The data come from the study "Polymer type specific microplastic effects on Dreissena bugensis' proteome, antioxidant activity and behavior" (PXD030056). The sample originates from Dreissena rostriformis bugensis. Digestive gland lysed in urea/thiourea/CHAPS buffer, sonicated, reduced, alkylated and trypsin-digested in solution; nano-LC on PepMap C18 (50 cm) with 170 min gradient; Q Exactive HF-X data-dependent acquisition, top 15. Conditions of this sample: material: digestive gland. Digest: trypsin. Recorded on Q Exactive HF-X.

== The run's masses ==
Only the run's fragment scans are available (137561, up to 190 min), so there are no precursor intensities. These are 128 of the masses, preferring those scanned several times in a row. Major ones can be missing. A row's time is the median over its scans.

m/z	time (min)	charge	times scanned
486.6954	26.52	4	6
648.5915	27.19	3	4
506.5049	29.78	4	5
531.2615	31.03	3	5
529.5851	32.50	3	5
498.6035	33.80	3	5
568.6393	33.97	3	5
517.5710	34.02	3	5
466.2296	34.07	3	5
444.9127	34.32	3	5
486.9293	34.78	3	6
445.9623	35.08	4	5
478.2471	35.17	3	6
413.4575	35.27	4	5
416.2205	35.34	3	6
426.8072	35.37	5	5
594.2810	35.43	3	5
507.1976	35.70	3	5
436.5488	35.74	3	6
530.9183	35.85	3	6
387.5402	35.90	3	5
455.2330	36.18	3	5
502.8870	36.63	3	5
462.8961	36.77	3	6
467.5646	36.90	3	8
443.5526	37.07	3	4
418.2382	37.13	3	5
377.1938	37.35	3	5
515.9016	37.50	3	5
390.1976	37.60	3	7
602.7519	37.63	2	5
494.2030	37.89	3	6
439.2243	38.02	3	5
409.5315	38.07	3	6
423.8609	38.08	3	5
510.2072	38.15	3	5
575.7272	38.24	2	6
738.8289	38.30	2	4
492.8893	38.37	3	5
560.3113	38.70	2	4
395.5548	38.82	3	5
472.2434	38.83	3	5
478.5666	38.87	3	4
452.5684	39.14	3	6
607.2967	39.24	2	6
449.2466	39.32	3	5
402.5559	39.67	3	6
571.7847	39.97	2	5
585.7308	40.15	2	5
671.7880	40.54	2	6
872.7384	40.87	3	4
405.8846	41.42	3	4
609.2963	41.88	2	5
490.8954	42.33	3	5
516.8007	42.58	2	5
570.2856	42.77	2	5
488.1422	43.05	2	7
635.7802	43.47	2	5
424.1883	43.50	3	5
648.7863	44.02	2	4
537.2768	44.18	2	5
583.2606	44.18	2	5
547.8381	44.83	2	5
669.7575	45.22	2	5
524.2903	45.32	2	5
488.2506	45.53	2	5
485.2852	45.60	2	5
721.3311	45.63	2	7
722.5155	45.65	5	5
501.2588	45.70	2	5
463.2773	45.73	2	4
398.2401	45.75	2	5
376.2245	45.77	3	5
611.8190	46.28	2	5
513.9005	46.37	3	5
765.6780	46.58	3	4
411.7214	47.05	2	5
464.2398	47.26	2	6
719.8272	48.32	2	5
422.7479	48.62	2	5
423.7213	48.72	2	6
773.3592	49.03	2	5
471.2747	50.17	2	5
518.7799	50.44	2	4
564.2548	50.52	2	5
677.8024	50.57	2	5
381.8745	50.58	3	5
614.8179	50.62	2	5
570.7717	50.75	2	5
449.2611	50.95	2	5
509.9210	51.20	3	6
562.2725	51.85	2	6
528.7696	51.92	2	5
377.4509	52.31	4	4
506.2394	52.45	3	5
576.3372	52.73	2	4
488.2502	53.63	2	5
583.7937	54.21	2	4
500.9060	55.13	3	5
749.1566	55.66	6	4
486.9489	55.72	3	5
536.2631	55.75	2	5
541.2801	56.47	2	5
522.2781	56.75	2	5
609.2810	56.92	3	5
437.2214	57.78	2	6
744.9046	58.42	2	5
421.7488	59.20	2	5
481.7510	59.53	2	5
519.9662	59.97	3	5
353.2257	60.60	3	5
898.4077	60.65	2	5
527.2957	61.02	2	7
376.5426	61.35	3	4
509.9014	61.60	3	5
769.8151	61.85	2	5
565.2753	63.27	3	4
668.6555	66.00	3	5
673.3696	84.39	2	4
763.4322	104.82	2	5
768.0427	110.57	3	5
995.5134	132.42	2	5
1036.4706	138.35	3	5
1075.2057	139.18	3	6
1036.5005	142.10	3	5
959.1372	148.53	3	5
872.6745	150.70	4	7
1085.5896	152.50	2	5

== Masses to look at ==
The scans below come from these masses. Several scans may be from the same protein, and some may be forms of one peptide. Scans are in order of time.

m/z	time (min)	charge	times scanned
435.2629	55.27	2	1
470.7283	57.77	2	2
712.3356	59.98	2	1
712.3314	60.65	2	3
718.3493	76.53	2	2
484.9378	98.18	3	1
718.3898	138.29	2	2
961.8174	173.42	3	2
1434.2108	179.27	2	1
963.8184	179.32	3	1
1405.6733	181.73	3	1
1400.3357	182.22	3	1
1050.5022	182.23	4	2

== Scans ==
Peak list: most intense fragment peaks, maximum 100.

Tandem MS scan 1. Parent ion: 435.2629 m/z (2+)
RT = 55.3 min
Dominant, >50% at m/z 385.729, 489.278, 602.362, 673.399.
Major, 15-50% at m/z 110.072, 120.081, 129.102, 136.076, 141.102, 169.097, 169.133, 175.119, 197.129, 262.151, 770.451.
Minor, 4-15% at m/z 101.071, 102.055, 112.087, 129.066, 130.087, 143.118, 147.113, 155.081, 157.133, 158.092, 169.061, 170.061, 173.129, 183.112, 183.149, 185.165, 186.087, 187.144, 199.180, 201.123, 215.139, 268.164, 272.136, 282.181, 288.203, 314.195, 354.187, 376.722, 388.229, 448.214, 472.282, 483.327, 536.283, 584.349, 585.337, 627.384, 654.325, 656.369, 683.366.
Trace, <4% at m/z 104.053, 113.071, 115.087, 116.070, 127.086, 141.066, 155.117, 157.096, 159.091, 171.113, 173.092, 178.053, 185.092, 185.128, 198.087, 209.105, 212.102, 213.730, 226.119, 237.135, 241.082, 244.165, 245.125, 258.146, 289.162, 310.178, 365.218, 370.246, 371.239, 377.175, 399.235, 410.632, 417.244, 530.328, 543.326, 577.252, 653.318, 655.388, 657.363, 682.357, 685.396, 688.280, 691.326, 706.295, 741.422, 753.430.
Fragment ions: y1 +R 175.119 | y2 +N 289.162 | y3 +V 388.229 | y4 +T 489.278 | y5 +L 602.362 | y6 +A 673.399 | y7 +P 770.451 | y7^2+ 385.729 | b2 +VP 197.129 | b3 +A 268.164 | y1-17 158.092 | y2-17 272.136 | y5-18 584.349 | y5-17 585.337 | y6-18 655.388 | y6-17 656.369 | y7-17 753.430 | y7-18^2+ 376.722 | a2 169.133 | internal-PA-28 141.102 | internal-AL-28 157.133 | internal-PA 169.097 | internal-TV-28 173.129 | internal-TV-18 183.112 | internal-AL 185.128 | internal-LT-28 187.144 | internal-TV 201.123 | internal-LT 215.139 | internal-PAL 282.181 | imm(R-17) 112.087
Likeliest peptide: VPALTVNR - confident
From: Mitochondrial 3-ketoacyl-coa thiolase (DPMN_008950, A0A9D4N0A8, Dreissena polymorpha)

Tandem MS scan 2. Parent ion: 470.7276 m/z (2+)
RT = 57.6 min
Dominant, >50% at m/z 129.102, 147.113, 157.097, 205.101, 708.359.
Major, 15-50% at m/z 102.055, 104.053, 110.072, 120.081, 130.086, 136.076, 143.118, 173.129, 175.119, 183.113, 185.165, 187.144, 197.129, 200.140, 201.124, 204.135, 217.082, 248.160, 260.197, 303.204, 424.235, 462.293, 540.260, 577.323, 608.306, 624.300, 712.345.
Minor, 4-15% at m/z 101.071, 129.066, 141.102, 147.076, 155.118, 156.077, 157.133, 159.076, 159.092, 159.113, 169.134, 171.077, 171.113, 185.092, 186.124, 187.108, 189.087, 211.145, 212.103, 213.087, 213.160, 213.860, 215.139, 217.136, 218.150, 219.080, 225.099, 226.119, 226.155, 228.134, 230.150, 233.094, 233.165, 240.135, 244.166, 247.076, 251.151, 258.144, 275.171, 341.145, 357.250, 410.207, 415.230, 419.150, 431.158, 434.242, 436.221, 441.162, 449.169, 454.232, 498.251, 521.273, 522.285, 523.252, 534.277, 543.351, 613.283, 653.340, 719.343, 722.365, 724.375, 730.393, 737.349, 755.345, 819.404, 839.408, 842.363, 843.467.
Fragment ions: y1 +R 175.119 | y4 +YMA 540.260 | y5 +I 653.340 | y6 +A 724.375 | y7 +D 839.408 | b2 +TD 217.082 | a2 189.087 | imm(M) 104.053 | imm(Y) 136.076
Likeliest peptide: TDAIYMAR - leaning; else TMYNGAVGK - doubtful
From: Mitochondrial 3-ketoacyl-coa thiolase (DPMN_008950, A0A9D4N0A8, Dreissena polymorpha), if the peptide is right

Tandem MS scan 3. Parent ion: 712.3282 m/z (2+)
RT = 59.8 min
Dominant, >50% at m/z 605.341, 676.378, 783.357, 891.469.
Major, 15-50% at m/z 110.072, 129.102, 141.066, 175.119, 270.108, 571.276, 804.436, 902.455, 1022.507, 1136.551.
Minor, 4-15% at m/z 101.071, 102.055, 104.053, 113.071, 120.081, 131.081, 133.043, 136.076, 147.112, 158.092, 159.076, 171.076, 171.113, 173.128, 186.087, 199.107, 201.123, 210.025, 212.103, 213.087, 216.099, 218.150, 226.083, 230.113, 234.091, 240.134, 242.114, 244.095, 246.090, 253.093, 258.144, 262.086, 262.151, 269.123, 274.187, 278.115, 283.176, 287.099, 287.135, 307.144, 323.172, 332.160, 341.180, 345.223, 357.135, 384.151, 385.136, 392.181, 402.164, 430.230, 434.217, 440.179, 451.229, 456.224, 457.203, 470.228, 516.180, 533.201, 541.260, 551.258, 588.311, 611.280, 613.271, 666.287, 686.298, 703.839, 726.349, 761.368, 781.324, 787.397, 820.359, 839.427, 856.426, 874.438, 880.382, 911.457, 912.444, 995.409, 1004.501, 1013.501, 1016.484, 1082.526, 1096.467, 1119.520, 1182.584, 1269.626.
Fragment ions: y1 +R 175.119 | y2 +V 274.187 | y3 +A 345.223 | y5 +PY 605.341 | y6 +A 676.378 | y7 +Q 804.436 | y8 +S 891.469 | y9 +M 1022.507 | y10 +N 1136.551 | b2 +GT 159.076 | b4 +EN 402.164 | b5 +M 533.201 | y1-17 158.092 | y5-17 588.311 | y8-17 874.438 | y9-18 1004.501 | y10-17 1119.520 | b2-18 141.066 | b3-18 270.108 | b4-18 384.151 | b4-17 385.136 | b5-17 516.180 | a2 131.081 | internal-AV 171.113 | internal-SQ 216.099 | internal-NM 246.090 | internal-SQA-18 269.123 | internal-SQA 287.135 | internal-APY 332.160 | imm(Q) 101.071 | imm(E) 102.055 | imm(M) 104.053 | imm(Y) 136.076
Likeliest peptide: GTENMSQAPYAVR - fairly confident
From: Mitochondrial 3-ketoacyl-coa thiolase (DPMN_008950, A0A9D4N0A8, Dreissena polymorpha)

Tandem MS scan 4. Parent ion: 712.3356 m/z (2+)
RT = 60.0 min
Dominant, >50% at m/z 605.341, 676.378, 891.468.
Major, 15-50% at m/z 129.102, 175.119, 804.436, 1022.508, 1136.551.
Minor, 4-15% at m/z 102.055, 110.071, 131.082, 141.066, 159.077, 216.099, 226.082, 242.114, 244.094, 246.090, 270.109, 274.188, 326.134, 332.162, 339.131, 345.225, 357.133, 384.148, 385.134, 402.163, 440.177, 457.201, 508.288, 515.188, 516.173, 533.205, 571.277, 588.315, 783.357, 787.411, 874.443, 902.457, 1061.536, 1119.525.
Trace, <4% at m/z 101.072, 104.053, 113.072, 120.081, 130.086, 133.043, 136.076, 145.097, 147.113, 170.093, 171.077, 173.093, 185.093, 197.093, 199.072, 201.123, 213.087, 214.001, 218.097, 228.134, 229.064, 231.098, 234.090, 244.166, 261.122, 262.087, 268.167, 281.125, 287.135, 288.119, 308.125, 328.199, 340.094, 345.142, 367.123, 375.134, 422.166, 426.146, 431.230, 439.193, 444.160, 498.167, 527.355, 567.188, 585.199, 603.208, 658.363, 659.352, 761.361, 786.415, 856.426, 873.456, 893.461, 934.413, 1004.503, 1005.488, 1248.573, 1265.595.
The same precursor as scan 3 and at about the same time. The peaks in common include that scan's y2, y3, y5, y6, y7, y8, y9 and y10.
Fragment ions: y1 +R 175.119 | y2 +V 274.188 | y3 +A 345.225 | y4 +Y 508.288 | y5 +P 605.341 | y6 +A 676.378 | y7 +Q 804.436 | y8 +S 891.468 | y9 +M 1022.508 | y10 +N 1136.551 | y11 +E 1265.595 | b2 +GT 159.077 | b3 +E 288.119 | b4 +N 402.163 | b5 +M 533.205 | y3-17 328.199 | y5-17 588.315 | y6-17 659.352 | y7-17 787.411 | y8-18 873.456 | y8-17 874.443 | y9-18 1004.503 | y9-17 1005.488 | y10-17 1119.525 | y11-17 1248.573 | b2-18 141.066 | b3-18 270.109 | b4-18 384.148 | b4-17 385.134 | b5-18 515.188 | b5-17 516.173 | b6-17 603.208 | a2 131.082 | internal-TE-18 213.087 | internal-SQ 216.099 | internal-NM-28 218.097 | internal-EN-18 226.082 | internal-TE 231.098 | internal-EN 244.094 | internal-NM 246.090 | internal-PY 261.122 | internal-SQA 287.135 | internal-APY 332.162 | internal-TEN 345.142 | internal-ENM 375.134 | internal-PYAV 431.230 | imm(Q) 101.072 | imm(E) 102.055 | imm(M) 104.053 | imm(Y) 136.076
Likeliest peptide: GTENMSQAPYAVR - confident
From: Mitochondrial 3-ketoacyl-coa thiolase (DPMN_008950, A0A9D4N0A8, Dreissena polymorpha)

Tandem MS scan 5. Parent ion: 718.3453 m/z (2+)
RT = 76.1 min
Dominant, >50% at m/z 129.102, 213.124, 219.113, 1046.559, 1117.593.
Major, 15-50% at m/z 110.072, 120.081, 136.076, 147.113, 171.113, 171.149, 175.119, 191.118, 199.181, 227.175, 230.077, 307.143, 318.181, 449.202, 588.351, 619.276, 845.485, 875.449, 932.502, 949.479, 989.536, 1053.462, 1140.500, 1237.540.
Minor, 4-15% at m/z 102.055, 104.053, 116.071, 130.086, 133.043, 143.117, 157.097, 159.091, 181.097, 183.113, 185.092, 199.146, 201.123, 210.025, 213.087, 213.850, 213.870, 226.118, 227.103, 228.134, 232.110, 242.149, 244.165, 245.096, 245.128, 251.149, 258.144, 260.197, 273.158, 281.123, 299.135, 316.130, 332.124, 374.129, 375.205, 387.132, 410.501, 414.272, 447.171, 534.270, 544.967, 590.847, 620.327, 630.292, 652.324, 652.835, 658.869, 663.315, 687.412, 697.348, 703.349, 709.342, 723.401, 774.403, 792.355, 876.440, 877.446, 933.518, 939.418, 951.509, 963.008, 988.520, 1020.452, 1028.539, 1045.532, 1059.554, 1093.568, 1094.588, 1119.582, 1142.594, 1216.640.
Fragment ions: y1 +K 147.113 | y6 703.349 | y7 +A 774.403 | y8 +T 875.449 | y9 +I 988.520 | y10 +A 1059.554 | y12^2+ +P(+15.99)M 652.324 | b2 +MP(+15.99) 245.096 | b4 +MA 447.171 | y1-18 129.102 | y1-17 130.086 | y2-18 258.144 | p-17^2+ 709.342 | imm(E) 102.055 | imm(M) 104.053
Likeliest peptide: MP(+15.99)MAITAENLAEK via the M+1 peak - doubtful; else MPM(+15.99)AITAENLAEK via the M+1 peak - doubtful; else M(+15.99)PMAITAENLAEK via the M+1 peak - doubtful
From: Mitochondrial 3-ketoacyl-coa thiolase (DPMN_008950, A0A9D4N0A8, Dreissena polymorpha), if the peptide is right

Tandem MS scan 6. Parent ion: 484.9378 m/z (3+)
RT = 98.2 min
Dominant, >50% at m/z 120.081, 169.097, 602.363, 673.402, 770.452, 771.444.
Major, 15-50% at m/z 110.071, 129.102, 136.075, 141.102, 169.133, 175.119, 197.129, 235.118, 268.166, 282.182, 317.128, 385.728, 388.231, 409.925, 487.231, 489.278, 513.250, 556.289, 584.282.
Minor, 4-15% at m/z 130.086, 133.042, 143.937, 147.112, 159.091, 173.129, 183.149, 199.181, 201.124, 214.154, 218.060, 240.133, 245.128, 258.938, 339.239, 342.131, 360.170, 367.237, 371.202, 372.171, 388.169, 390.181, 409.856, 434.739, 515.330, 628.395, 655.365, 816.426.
Compared with scan 1, the neutral mass is about 583.28 Da heavier. The peaks in common include scan 1's y1, y3, y4, y5, y6, y7 and y7^2+.
Fragment ions: y1 +R 175.119 | y3 +VN 388.231 | y4 +T 489.278 | y5 +L 602.363 | y6 +A 673.402 | y7 +P 770.452 | y7^2+ 385.728 | b2 +C(+57.02)G 218.060 | b3 +V 317.128 | b5 +PV 513.250 | b6 +A 584.282 | y3-17 371.202 | a1 133.042 | a6 556.289 | internal-PVA 268.166 | internal-PAL 282.182 | internal-VPVA 367.237
Likeliest peptide: C(+57.02)GVPVAVPALTVNR - confident
From: Mitochondrial 3-ketoacyl-coa thiolase (DPMN_008950, A0A9D4N0A8, Dreissena polymorpha)

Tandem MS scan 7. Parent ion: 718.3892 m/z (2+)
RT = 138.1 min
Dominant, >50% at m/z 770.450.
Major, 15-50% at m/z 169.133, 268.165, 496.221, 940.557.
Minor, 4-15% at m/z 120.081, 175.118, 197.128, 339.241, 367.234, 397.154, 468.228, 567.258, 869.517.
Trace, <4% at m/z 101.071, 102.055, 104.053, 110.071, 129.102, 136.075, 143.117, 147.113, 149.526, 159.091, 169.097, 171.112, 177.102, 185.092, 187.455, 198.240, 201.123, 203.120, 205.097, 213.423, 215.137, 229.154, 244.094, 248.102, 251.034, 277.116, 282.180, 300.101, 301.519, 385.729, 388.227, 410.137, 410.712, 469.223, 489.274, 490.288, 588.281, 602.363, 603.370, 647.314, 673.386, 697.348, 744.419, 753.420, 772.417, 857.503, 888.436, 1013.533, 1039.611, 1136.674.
Compared with scan 6, this peptide measures about 17.03 Da lighter. Recurring here: scan 6's y1, y3, y4, y5, y7 and y7^2+. Shifted by that mass: scan 6's b3 to 300.101, b5 to 496.221, b6 to 567.258.
Fragment ions: y1 +R 175.118 | y3 +VN 388.227 | y4 +T 489.274 | y5 +L 602.363 | y7 +PA 770.450 | y7^2+ 385.729 | y8 +V 869.517 | y9 +A 940.557 | y10 +V 1039.611 | y11 +P 1136.674 | b3 +C(+39.99)GV 300.101 | b4 +P 397.154 | b5 +V 496.221 | b6 +A 567.258 | y7-17 753.420 | a5 468.228 | internal-VA-28 143.117 | internal-PA 169.097 | internal-VP-28 169.133 | internal-VA 171.112 | internal-VP 197.128 | internal-TV 201.123 | internal-LT 215.137 | internal-PVA 268.165 | internal-PAL 282.180 | internal-VPVA 367.234
Likeliest peptide: C(+39.99)GVPVAVPALTVNR - leaning
From: Mitochondrial 3-ketoacyl-coa thiolase (DPMN_008950, A0A9D4N0A8, Dreissena polymorpha), if the peptide is right

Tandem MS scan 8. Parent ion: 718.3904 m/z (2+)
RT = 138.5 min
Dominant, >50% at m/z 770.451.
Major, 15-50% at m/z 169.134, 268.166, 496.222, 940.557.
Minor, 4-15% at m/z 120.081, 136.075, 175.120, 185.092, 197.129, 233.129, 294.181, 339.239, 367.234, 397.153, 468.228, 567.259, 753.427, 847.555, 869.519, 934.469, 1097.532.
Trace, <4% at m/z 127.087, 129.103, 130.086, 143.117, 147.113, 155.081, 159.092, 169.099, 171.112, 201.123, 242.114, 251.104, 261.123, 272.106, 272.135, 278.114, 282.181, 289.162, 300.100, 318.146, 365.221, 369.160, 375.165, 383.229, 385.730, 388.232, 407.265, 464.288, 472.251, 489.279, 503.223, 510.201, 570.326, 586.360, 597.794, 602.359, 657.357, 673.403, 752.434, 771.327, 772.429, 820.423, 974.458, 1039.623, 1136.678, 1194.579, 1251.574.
Against scan 6, the neutral mass is about 17.03 Da lighter. The peaks in common include scan 6's y1, y3, y4, y5, y6, y7 and y7^2+. Moved by the same mass: scan 6's b3 to 300.100, b5 to 496.222, b6 to 567.259.
Fragment ions: y1 +R 175.120 | y2 +N 289.162 | y3 +V 388.232 | y4 +T 489.279 | y5 +L 602.359 | y6 +A 673.403 | y7 +P 770.451 | y7^2+ 385.730 | y8 +V 869.519 | y9 +A 940.557 | y10 +V 1039.623 | y11 +P 1136.678 | b3 +C(+39.99)GV 300.100 | b4 +P 397.153 | b5 +V 496.222 | b6 +A 567.259 | y2-17 272.135 | y4-17 472.251 | y7-18 752.434 | y7-17 753.427 | a3 272.106 | a4 369.160 | a5 468.228 | internal-VA-28 143.117 | internal-VP-28 169.134 | internal-VA 171.112 | internal-VP 197.129 | internal-TV 201.123 | internal-PVA 268.166 | internal-PAL 282.181 | internal-VPVA 367.234 | internal-PALT 383.229 | internal-PVAVP 464.288
Likeliest peptide: C(+39.99)GVPVAVPALTVNR - leaning
From: Mitochondrial 3-ketoacyl-coa thiolase (DPMN_008950, A0A9D4N0A8, Dreissena polymorpha), if the peptide is right

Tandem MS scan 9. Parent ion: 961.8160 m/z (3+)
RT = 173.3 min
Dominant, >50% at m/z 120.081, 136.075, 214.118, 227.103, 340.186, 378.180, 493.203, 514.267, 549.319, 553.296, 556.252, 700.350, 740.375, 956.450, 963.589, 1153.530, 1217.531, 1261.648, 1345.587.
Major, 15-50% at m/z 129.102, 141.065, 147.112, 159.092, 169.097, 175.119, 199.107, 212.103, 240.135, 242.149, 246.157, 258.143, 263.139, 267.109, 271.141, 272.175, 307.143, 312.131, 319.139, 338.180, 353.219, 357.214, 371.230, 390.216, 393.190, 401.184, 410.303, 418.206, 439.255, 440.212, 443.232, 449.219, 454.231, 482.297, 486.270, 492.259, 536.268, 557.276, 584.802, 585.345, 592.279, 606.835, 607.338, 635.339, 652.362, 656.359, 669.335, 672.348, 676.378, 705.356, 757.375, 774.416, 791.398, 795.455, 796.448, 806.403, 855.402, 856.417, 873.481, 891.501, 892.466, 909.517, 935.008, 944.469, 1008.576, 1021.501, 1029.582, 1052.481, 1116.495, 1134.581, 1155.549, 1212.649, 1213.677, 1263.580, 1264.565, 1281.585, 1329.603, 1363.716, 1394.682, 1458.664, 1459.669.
Fragment ions: y1 +R 175.119 | y2 +A 246.157 | y3 +M(+15.99) 393.190 | y4 +Y 556.252 | y5 +I 669.335 | y6 +A 740.375 | y7 +D 855.402 | y8 +T 956.450 | y9 +C(+57.02) 1116.495 | y10 +T 1217.531 | y11 +Q 1345.587 | y12 +I 1458.664 | b2 +VN 214.118 | b4 +PE 440.212 | b5 +L 553.296 | b6 +V 652.362 | b9 +GSL 909.517 | b10 +V 1008.576 | b12 +FG 1212.649 | y4-64 492.259 | y6-64 676.378 | y7-64 791.398 | y9-64 1052.481 | y10-64 1153.530 | y11-64 1281.585 | b5-17 536.268 | b6-17 635.339 | b9-18 891.501 | b9-17 892.466 | internal-GSL-18 240.135 | internal-GSL 258.143 | internal-GNV 271.141 | internal-FGN 319.139 | internal-PEL 340.186 | internal-LVGS 357.214 | internal-VFGN 418.206 | internal-PELV 439.255 | internal-NPEL 454.231 | imm(F) 120.081 | imm(Y) 136.075 | y12 isotope 1459.669
Likeliest peptide: VNPELVGSLVFGNVIQTC(+57.02)TDAIYM(+15.99)AR - confident
From: Mitochondrial 3-ketoacyl-coa thiolase (DPMN_008950, A0A9D4N0A8, Dreissena polymorpha)

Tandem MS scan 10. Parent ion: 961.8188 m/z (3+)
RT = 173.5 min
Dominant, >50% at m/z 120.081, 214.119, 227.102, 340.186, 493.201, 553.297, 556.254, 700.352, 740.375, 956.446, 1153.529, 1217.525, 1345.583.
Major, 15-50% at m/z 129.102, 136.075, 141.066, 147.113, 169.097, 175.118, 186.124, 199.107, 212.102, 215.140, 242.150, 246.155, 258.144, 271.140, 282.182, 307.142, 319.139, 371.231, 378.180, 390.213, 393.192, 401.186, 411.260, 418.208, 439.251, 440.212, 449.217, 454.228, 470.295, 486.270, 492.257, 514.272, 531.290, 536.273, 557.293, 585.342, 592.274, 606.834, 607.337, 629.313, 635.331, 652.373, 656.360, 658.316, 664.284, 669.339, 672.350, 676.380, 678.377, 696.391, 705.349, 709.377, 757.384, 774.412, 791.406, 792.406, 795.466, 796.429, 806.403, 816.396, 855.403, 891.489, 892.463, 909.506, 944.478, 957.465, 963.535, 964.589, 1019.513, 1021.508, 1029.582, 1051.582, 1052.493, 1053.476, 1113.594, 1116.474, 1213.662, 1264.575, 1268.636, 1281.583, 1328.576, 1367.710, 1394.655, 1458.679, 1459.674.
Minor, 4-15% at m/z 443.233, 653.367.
Same precursor as scan 9 and at about the same time. Shared peaks include scan 9's y5, y6, y7, y8, y9, y10, y11 and y12.
Fragment ions: y1 +R 175.118 | y2 +A 246.155 | y3 +M(+15.99) 393.192 | y4 +Y 556.254 | y5 +I 669.339 | y6 +A 740.375 | y7 +D 855.403 | y8 +T 956.446 | y9 +C(+57.02) 1116.474 | y10 +T 1217.525 | y11 +Q 1345.583 | y12 +I 1458.679 | b2 +VN 214.119 | b4 +PE 440.212 | b5 +L 553.297 | b6 +V 652.373 | b7 +G 709.377 | b8 +S 796.429 | b9 +L 909.506 | y4-64 492.257 | y6-64 676.380 | y7-64 791.406 | y10-64 1153.529 | y11-64 1281.583 | y11-17 1328.576 | y11-18^2+ 664.284 | b5-17 536.273 | b6-17 635.331 | b9-18 891.489 | a2 186.124 | internal-GSL 258.144 | internal-GNV 271.140 | internal-FGN 319.139 | internal-PEL 340.186 | internal-VFGN 418.208 | internal-NPEL 454.228 | imm(F) 120.081 | imm(Y) 136.075 | y12 isotope 1459.674
Likeliest peptide: VNPELVGSLVFGNVIQTC(+57.02)TDAIYM(+15.99)AR - confident
From: Mitochondrial 3-ketoacyl-coa thiolase (DPMN_008950, A0A9D4N0A8, Dreissena polymorpha)

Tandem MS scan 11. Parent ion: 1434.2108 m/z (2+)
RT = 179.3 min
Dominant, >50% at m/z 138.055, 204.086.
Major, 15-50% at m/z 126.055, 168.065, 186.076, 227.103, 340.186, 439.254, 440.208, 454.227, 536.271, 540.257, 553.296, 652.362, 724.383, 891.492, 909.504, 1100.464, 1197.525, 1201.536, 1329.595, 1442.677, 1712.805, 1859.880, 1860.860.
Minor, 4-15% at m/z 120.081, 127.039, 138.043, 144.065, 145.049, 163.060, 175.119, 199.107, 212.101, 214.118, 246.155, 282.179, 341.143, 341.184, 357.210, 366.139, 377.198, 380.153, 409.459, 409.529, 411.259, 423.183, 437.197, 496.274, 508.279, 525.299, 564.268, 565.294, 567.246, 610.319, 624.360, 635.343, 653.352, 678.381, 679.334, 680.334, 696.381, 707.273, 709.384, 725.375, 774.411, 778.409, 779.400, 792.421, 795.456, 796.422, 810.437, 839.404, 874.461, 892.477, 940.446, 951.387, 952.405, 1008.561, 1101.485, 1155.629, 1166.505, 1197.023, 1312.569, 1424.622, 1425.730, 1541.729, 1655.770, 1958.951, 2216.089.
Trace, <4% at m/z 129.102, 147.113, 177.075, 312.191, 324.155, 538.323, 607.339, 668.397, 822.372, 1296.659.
Compared with scan 9, this peptide measures about 16.02 Da lighter. Shared peaks include that scan's b2, b4, b5, b6, b9, b10, y1 and y2. Shifted by that mass: scan 9's y8 to 940.446, y10 to 1201.536, y11 to 1329.595, y12 to 1442.677.
Fragment ions: y1 +R 175.119 | y2 +A 246.155 | y3 +M 377.198 | y4 +Y 540.257 | y5 +I 653.352 | y6 +A 724.383 | y7 +D 839.404 | y8 +T 940.446 | y10 +TC(+57.02) 1201.536 | y11 +Q 1329.595 | y12 +I 1442.677 | y13 +V 1541.729 | y14 +N 1655.770 | y15 +G 1712.805 | y16 +F 1859.880 | y17 +V 1958.951 | y20 +GSL 2216.089 | b2 +VN 214.118 | b4 +PE 440.208 | b5 +L 553.296 | b6 +V 652.362 | b7 +G 709.384 | b8 +S 796.422 | b9 +L 909.504 | b10 +V 1008.561 | b11 +F 1155.629 | y7-17 822.372 | y11-17 1312.569 | b4-17 423.183 | b5-17 536.271 | b6-17 635.343 | b8-18 778.409 | b8-17 779.400 | b9-18 891.492 | b9-17 892.477 | a5 525.299 | p-17^2+ 1425.730 | internal-PE-28 199.107 | internal-NP 212.101 | internal-PE 227.103 | internal-PEL 340.186 | internal-NPE 341.143 | internal-LVGS 357.210 | internal-PELV 439.254 | internal-NPEL 454.227 | internal-PELVG 496.274 | imm(F) 120.081
Likeliest peptide: VNPELVGSLVFGNVIQTC(+57.02)TDAIYMAR - fairly confident
From: Mitochondrial 3-ketoacyl-coa thiolase (DPMN_008950, A0A9D4N0A8, Dreissena polymorpha)

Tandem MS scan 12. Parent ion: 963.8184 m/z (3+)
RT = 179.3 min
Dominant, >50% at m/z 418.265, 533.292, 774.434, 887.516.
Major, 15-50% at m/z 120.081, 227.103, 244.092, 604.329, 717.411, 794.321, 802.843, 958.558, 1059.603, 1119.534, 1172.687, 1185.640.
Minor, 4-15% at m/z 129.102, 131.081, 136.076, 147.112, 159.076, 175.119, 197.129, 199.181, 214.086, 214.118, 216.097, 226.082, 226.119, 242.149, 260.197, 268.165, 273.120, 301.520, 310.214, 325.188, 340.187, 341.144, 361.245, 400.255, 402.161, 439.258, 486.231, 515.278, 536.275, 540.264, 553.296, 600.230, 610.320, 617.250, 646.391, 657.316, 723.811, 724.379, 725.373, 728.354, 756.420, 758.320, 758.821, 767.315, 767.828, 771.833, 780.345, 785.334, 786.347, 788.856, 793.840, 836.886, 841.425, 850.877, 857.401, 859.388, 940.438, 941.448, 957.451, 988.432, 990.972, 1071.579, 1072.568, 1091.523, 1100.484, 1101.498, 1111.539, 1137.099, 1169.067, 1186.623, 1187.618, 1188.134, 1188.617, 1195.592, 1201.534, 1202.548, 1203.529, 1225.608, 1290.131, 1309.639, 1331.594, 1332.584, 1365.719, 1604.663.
Fragment ions: no assignments
Likeliest peptide: no reliable match

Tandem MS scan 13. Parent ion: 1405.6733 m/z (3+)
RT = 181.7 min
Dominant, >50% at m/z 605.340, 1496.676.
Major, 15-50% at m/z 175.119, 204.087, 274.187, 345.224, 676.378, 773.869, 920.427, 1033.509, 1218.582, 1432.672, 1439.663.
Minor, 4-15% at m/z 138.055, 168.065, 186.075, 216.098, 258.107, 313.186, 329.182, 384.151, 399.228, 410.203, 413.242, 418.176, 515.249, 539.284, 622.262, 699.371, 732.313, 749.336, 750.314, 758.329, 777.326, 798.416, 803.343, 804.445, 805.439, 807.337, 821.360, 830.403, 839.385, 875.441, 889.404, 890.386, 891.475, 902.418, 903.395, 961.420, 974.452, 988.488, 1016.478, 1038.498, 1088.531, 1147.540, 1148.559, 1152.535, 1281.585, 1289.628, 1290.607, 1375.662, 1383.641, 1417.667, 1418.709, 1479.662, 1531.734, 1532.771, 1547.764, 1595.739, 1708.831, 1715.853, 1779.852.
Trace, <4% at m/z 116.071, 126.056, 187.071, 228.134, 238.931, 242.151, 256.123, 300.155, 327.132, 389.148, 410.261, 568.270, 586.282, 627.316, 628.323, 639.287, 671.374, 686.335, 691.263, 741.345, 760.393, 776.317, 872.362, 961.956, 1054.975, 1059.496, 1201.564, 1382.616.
Fragment ions: y1 +R 175.119 | y2 +V 274.187 | y3 +A 345.224 | y5 +PY 605.340 | y6 +A 676.378 | y7 +Q 804.445 | y8 +S 891.475 | y9 +M(+15.99) 1038.498 | y10 +N 1152.535 | y11 +E 1281.585 | y12 +T 1382.616 | y13 +G 1439.663 | y14 +G 1496.676 | y15 +V 1595.739 | y16 +L 1708.831 | y17 +A 1779.852 | b10 1033.509 | b11 +N 1147.540 | b12 +A 1218.582 | b13 +A 1289.628 | b14 +Q 1417.667 | y10-17^2+ 568.270 | y13-64 1375.662 | y14-64 1432.672 | y14-17 1479.662 | b10-17 1016.478 | b12-17 1201.564 | internal-GE 187.071 | internal-SQ 216.098 | internal-QI 242.151 | internal-QE 258.107 | internal-LGE 300.155 | internal-VVN 313.186 | internal-SQI 329.182 | internal-QEM 389.148
Likeliest peptide: LC(+71.04)GSGFQAVVNAAQEMMLGESQIALVGGTENM(+15.99)SQAPYAVR - doubtful
From: Mitochondrial 3-ketoacyl-coa thiolase (DPMN_008950, A0A9D4N0A8, Dreissena polymorpha), if the peptide is right

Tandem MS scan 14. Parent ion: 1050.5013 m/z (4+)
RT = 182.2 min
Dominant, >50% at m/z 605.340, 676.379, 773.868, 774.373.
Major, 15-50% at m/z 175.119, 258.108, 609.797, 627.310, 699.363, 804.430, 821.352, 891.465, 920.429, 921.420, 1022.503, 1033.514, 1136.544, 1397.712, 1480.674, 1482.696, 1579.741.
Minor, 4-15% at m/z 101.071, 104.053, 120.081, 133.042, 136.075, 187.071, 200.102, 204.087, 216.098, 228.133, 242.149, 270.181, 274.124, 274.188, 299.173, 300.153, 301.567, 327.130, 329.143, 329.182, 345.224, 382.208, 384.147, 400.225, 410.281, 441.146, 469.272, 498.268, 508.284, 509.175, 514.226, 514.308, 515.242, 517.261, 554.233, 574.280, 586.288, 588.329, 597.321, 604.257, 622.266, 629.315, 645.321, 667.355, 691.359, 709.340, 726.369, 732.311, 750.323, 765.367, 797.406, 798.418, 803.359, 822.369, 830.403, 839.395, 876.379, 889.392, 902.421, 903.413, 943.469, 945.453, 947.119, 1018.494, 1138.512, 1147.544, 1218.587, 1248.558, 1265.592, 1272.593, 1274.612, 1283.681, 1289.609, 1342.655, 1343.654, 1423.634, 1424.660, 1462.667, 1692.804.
Fragment ions: y1 +R 175.119 | y2 +V 274.188 | y3 +A 345.224 | y4 +Y 508.284 | y5 +P 605.340 | y6 +A 676.379 | y7 +Q 804.430 | y8 +S 891.465 | y9 +M 1022.503 | y10 +N 1136.544 | y11 +E 1265.592 | y13 +GT 1423.634 | y14 +G 1480.674 | y15 +V 1579.741 | y16 +L 1692.804 | b10 1033.514 | b11 +N 1147.544 | b12 +A 1218.587 | b13 +A 1289.609 | y11-17 1248.558 | y14-18 1462.667 | y28-17^2+ 1482.696 | b13-17 1272.593 | internal-GE 187.071 | internal-QA 200.102 | internal-SQ 216.098 | internal-QI 242.149 | internal-QE 258.108 | internal-AVV 270.181 | internal-LGE 300.153 | internal-AQE 329.143 | internal-SQI 329.182 | imm(Q) 101.071 | imm(M) 104.053 | imm(F) 120.081 | imm(Y) 136.075
Likeliest peptide: LC(+71.04)GSGFQAVVNAAQEMMLGESQIALVGGTENMSQAPYAVR - doubtful
From: Mitochondrial 3-ketoacyl-coa thiolase (DPMN_008950, A0A9D4N0A8, Dreissena polymorpha), if the peptide is right

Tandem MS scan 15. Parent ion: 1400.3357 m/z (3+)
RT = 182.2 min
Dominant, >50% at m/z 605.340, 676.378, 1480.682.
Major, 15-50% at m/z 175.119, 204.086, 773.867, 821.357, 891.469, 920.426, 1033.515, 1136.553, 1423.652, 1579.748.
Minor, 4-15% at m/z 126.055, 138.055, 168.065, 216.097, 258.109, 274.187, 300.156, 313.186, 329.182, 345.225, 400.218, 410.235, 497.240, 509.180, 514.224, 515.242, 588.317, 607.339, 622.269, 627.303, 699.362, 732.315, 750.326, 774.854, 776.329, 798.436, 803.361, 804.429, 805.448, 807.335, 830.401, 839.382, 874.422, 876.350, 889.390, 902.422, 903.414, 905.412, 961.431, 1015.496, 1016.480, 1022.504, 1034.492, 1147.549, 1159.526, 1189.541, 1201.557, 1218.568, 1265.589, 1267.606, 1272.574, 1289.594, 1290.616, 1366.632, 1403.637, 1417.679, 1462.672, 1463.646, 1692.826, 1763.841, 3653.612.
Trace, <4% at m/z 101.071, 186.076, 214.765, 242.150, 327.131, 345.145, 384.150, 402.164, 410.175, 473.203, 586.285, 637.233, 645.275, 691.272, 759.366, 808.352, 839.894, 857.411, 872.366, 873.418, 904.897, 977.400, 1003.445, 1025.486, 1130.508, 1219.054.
Fragment ions: y1 +R 175.119 | y2 +V 274.187 | y3 +A 345.225 | y5 +PY 605.340 | y6 +A 676.378 | y7 +Q 804.429 | y8 +S 891.469 | y9 +M 1022.504 | y10 +N 1136.553 | y11 +E 1265.589 | y12 +T 1366.632 | y13 +G 1423.652 | y14 +G 1480.682 | y15 +V 1579.748 | y16 +L 1692.826 | y17 +A 1763.841 | b10 1033.515 | b11 +N 1147.549 | b14 +AAQ 1417.679 | y5-17 588.317 | y14-18 1462.672 | y14-17 1463.646 | b10-18 1015.496 | b10-17 1016.480 | b11-17 1130.508 | b12-17 1201.557 | internal-SQ 216.097 | internal-QI 242.150 | internal-QE 258.109 | internal-LGE 300.156 | internal-VVN 313.186 | internal-SQI 329.182 | internal-SQIA 400.218 | internal-GESQ 402.164 | imm(Q) 101.071
Likeliest peptide: LC(+71.04)GSGFQAVVNAAQEMMLGESQIALVGGTENMSQAPYAVR - doubtful
From: Mitochondrial 3-ketoacyl-coa thiolase (DPMN_008950, A0A9D4N0A8, Dreissena polymorpha), if the peptide is right

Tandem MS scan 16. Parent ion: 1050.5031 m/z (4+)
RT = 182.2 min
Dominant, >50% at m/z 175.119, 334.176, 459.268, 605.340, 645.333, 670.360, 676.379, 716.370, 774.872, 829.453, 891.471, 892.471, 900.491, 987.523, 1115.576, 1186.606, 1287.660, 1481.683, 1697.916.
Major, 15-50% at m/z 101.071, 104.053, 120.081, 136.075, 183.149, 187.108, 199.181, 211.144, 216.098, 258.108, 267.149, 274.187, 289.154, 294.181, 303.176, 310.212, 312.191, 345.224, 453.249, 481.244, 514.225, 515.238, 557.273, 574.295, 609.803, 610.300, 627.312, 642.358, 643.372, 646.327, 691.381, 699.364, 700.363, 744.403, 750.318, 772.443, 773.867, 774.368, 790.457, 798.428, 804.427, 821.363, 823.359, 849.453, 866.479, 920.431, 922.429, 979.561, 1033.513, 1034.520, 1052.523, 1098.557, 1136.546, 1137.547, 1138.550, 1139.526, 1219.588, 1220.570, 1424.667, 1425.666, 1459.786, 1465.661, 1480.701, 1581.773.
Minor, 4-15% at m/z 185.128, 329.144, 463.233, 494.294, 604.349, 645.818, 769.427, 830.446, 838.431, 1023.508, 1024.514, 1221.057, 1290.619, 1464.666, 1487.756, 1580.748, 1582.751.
Fragment ions: y1 +R 175.119 | y2 +V 274.187 | y3 +A 345.224 | y5 +PY 605.340 | y5^2+ 303.176 | y6 +A 676.379 | y7 +Q 804.427 | y8 +S 891.471 | y10 +NM 1136.546 | y14 1480.701 | b10 1033.513 | imm(Q) 101.071 | imm(M) 104.053 | imm(F) 120.081 | imm(Y) 136.075 | y8 isotope 892.471 | y10 isotope 1137.547 | y10 2nd isotope 1138.550
Likeliest peptide: LC(+71.04)GSGFQAVVNAAQEMMLGESQIALVGGTENMSQAPYAVR - doubtful
From: Mitochondrial 3-ketoacyl-coa thiolase (DPMN_008950, A0A9D4N0A8, Dreissena polymorpha), if the peptide is right

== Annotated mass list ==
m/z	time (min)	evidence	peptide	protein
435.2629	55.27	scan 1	VPALTVNR	Mitochondrial 3-ketoacyl-coa thiolase (A0A9D4N0A8)
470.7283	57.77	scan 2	TDAIYMAR (uncertain)	Mitochondrial 3-ketoacyl-coa thiolase (A0A9D4N0A8), if the peptide is right
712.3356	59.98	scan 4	GTENMSQAPYAVR	Mitochondrial 3-ketoacyl-coa thiolase (A0A9D4N0A8)
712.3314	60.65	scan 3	GTENMSQAPYAVR	Mitochondrial 3-ketoacyl-coa thiolase (A0A9D4N0A8)
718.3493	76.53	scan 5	MP(+15.99)MAITAENLAEK via the M+1 peak (only a guess)	Mitochondrial 3-ketoacyl-coa thiolase (A0A9D4N0A8), if the peptide is right
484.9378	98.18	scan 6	C(+57.02)GVPVAVPALTVNR	Mitochondrial 3-ketoacyl-coa thiolase (A0A9D4N0A8)
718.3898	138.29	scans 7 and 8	C(+39.99)GVPVAVPALTVNR (uncertain)	Mitochondrial 3-ketoacyl-coa thiolase (A0A9D4N0A8), if the peptide is right
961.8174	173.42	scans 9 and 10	VNPELVGSLVFGNVIQTC(+57.02)TDAIYM(+15.99)AR	Mitochondrial 3-ketoacyl-coa thiolase (A0A9D4N0A8)
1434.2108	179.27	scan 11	VNPELVGSLVFGNVIQTC(+57.02)TDAIYMAR	Mitochondrial 3-ketoacyl-coa thiolase (A0A9D4N0A8)
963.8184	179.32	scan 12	unknown	-
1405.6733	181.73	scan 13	LC(+71.04)GSGFQAVVNAAQEMMLGESQIALVGGTENM(+15.99)SQAPYAVR (only a guess)	Mitochondrial 3-ketoacyl-coa thiolase (A0A9D4N0A8), if the peptide is right
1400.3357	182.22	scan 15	LC(+71.04)GSGFQAVVNAAQEMMLGESQIALVGGTENMSQAPYAVR (only a guess)	Mitochondrial 3-ketoacyl-coa thiolase (A0A9D4N0A8), if the peptide is right
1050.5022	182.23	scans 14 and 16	LC(+71.04)GSGFQAVVNAAQEMMLGESQIALVGGTENMSQAPYAVR (only a guess)	Mitochondrial 3-ketoacyl-coa thiolase (A0A9D4N0A8), if the peptide is right

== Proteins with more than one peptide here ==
- Scans 1, 3, 4, 6, 9, 10 and 11: 4 peptides of Mitochondrial 3-ketoacyl-coa thiolase (DPMN_008950, A0A9D4N0A8, Dreissena polymorpha). These scans cover residues 49-74, 80-93 and 121-133 of its 399 residues. Scans 2, 5, 7, 8, 13, 14, 15 and 16 may belong here too.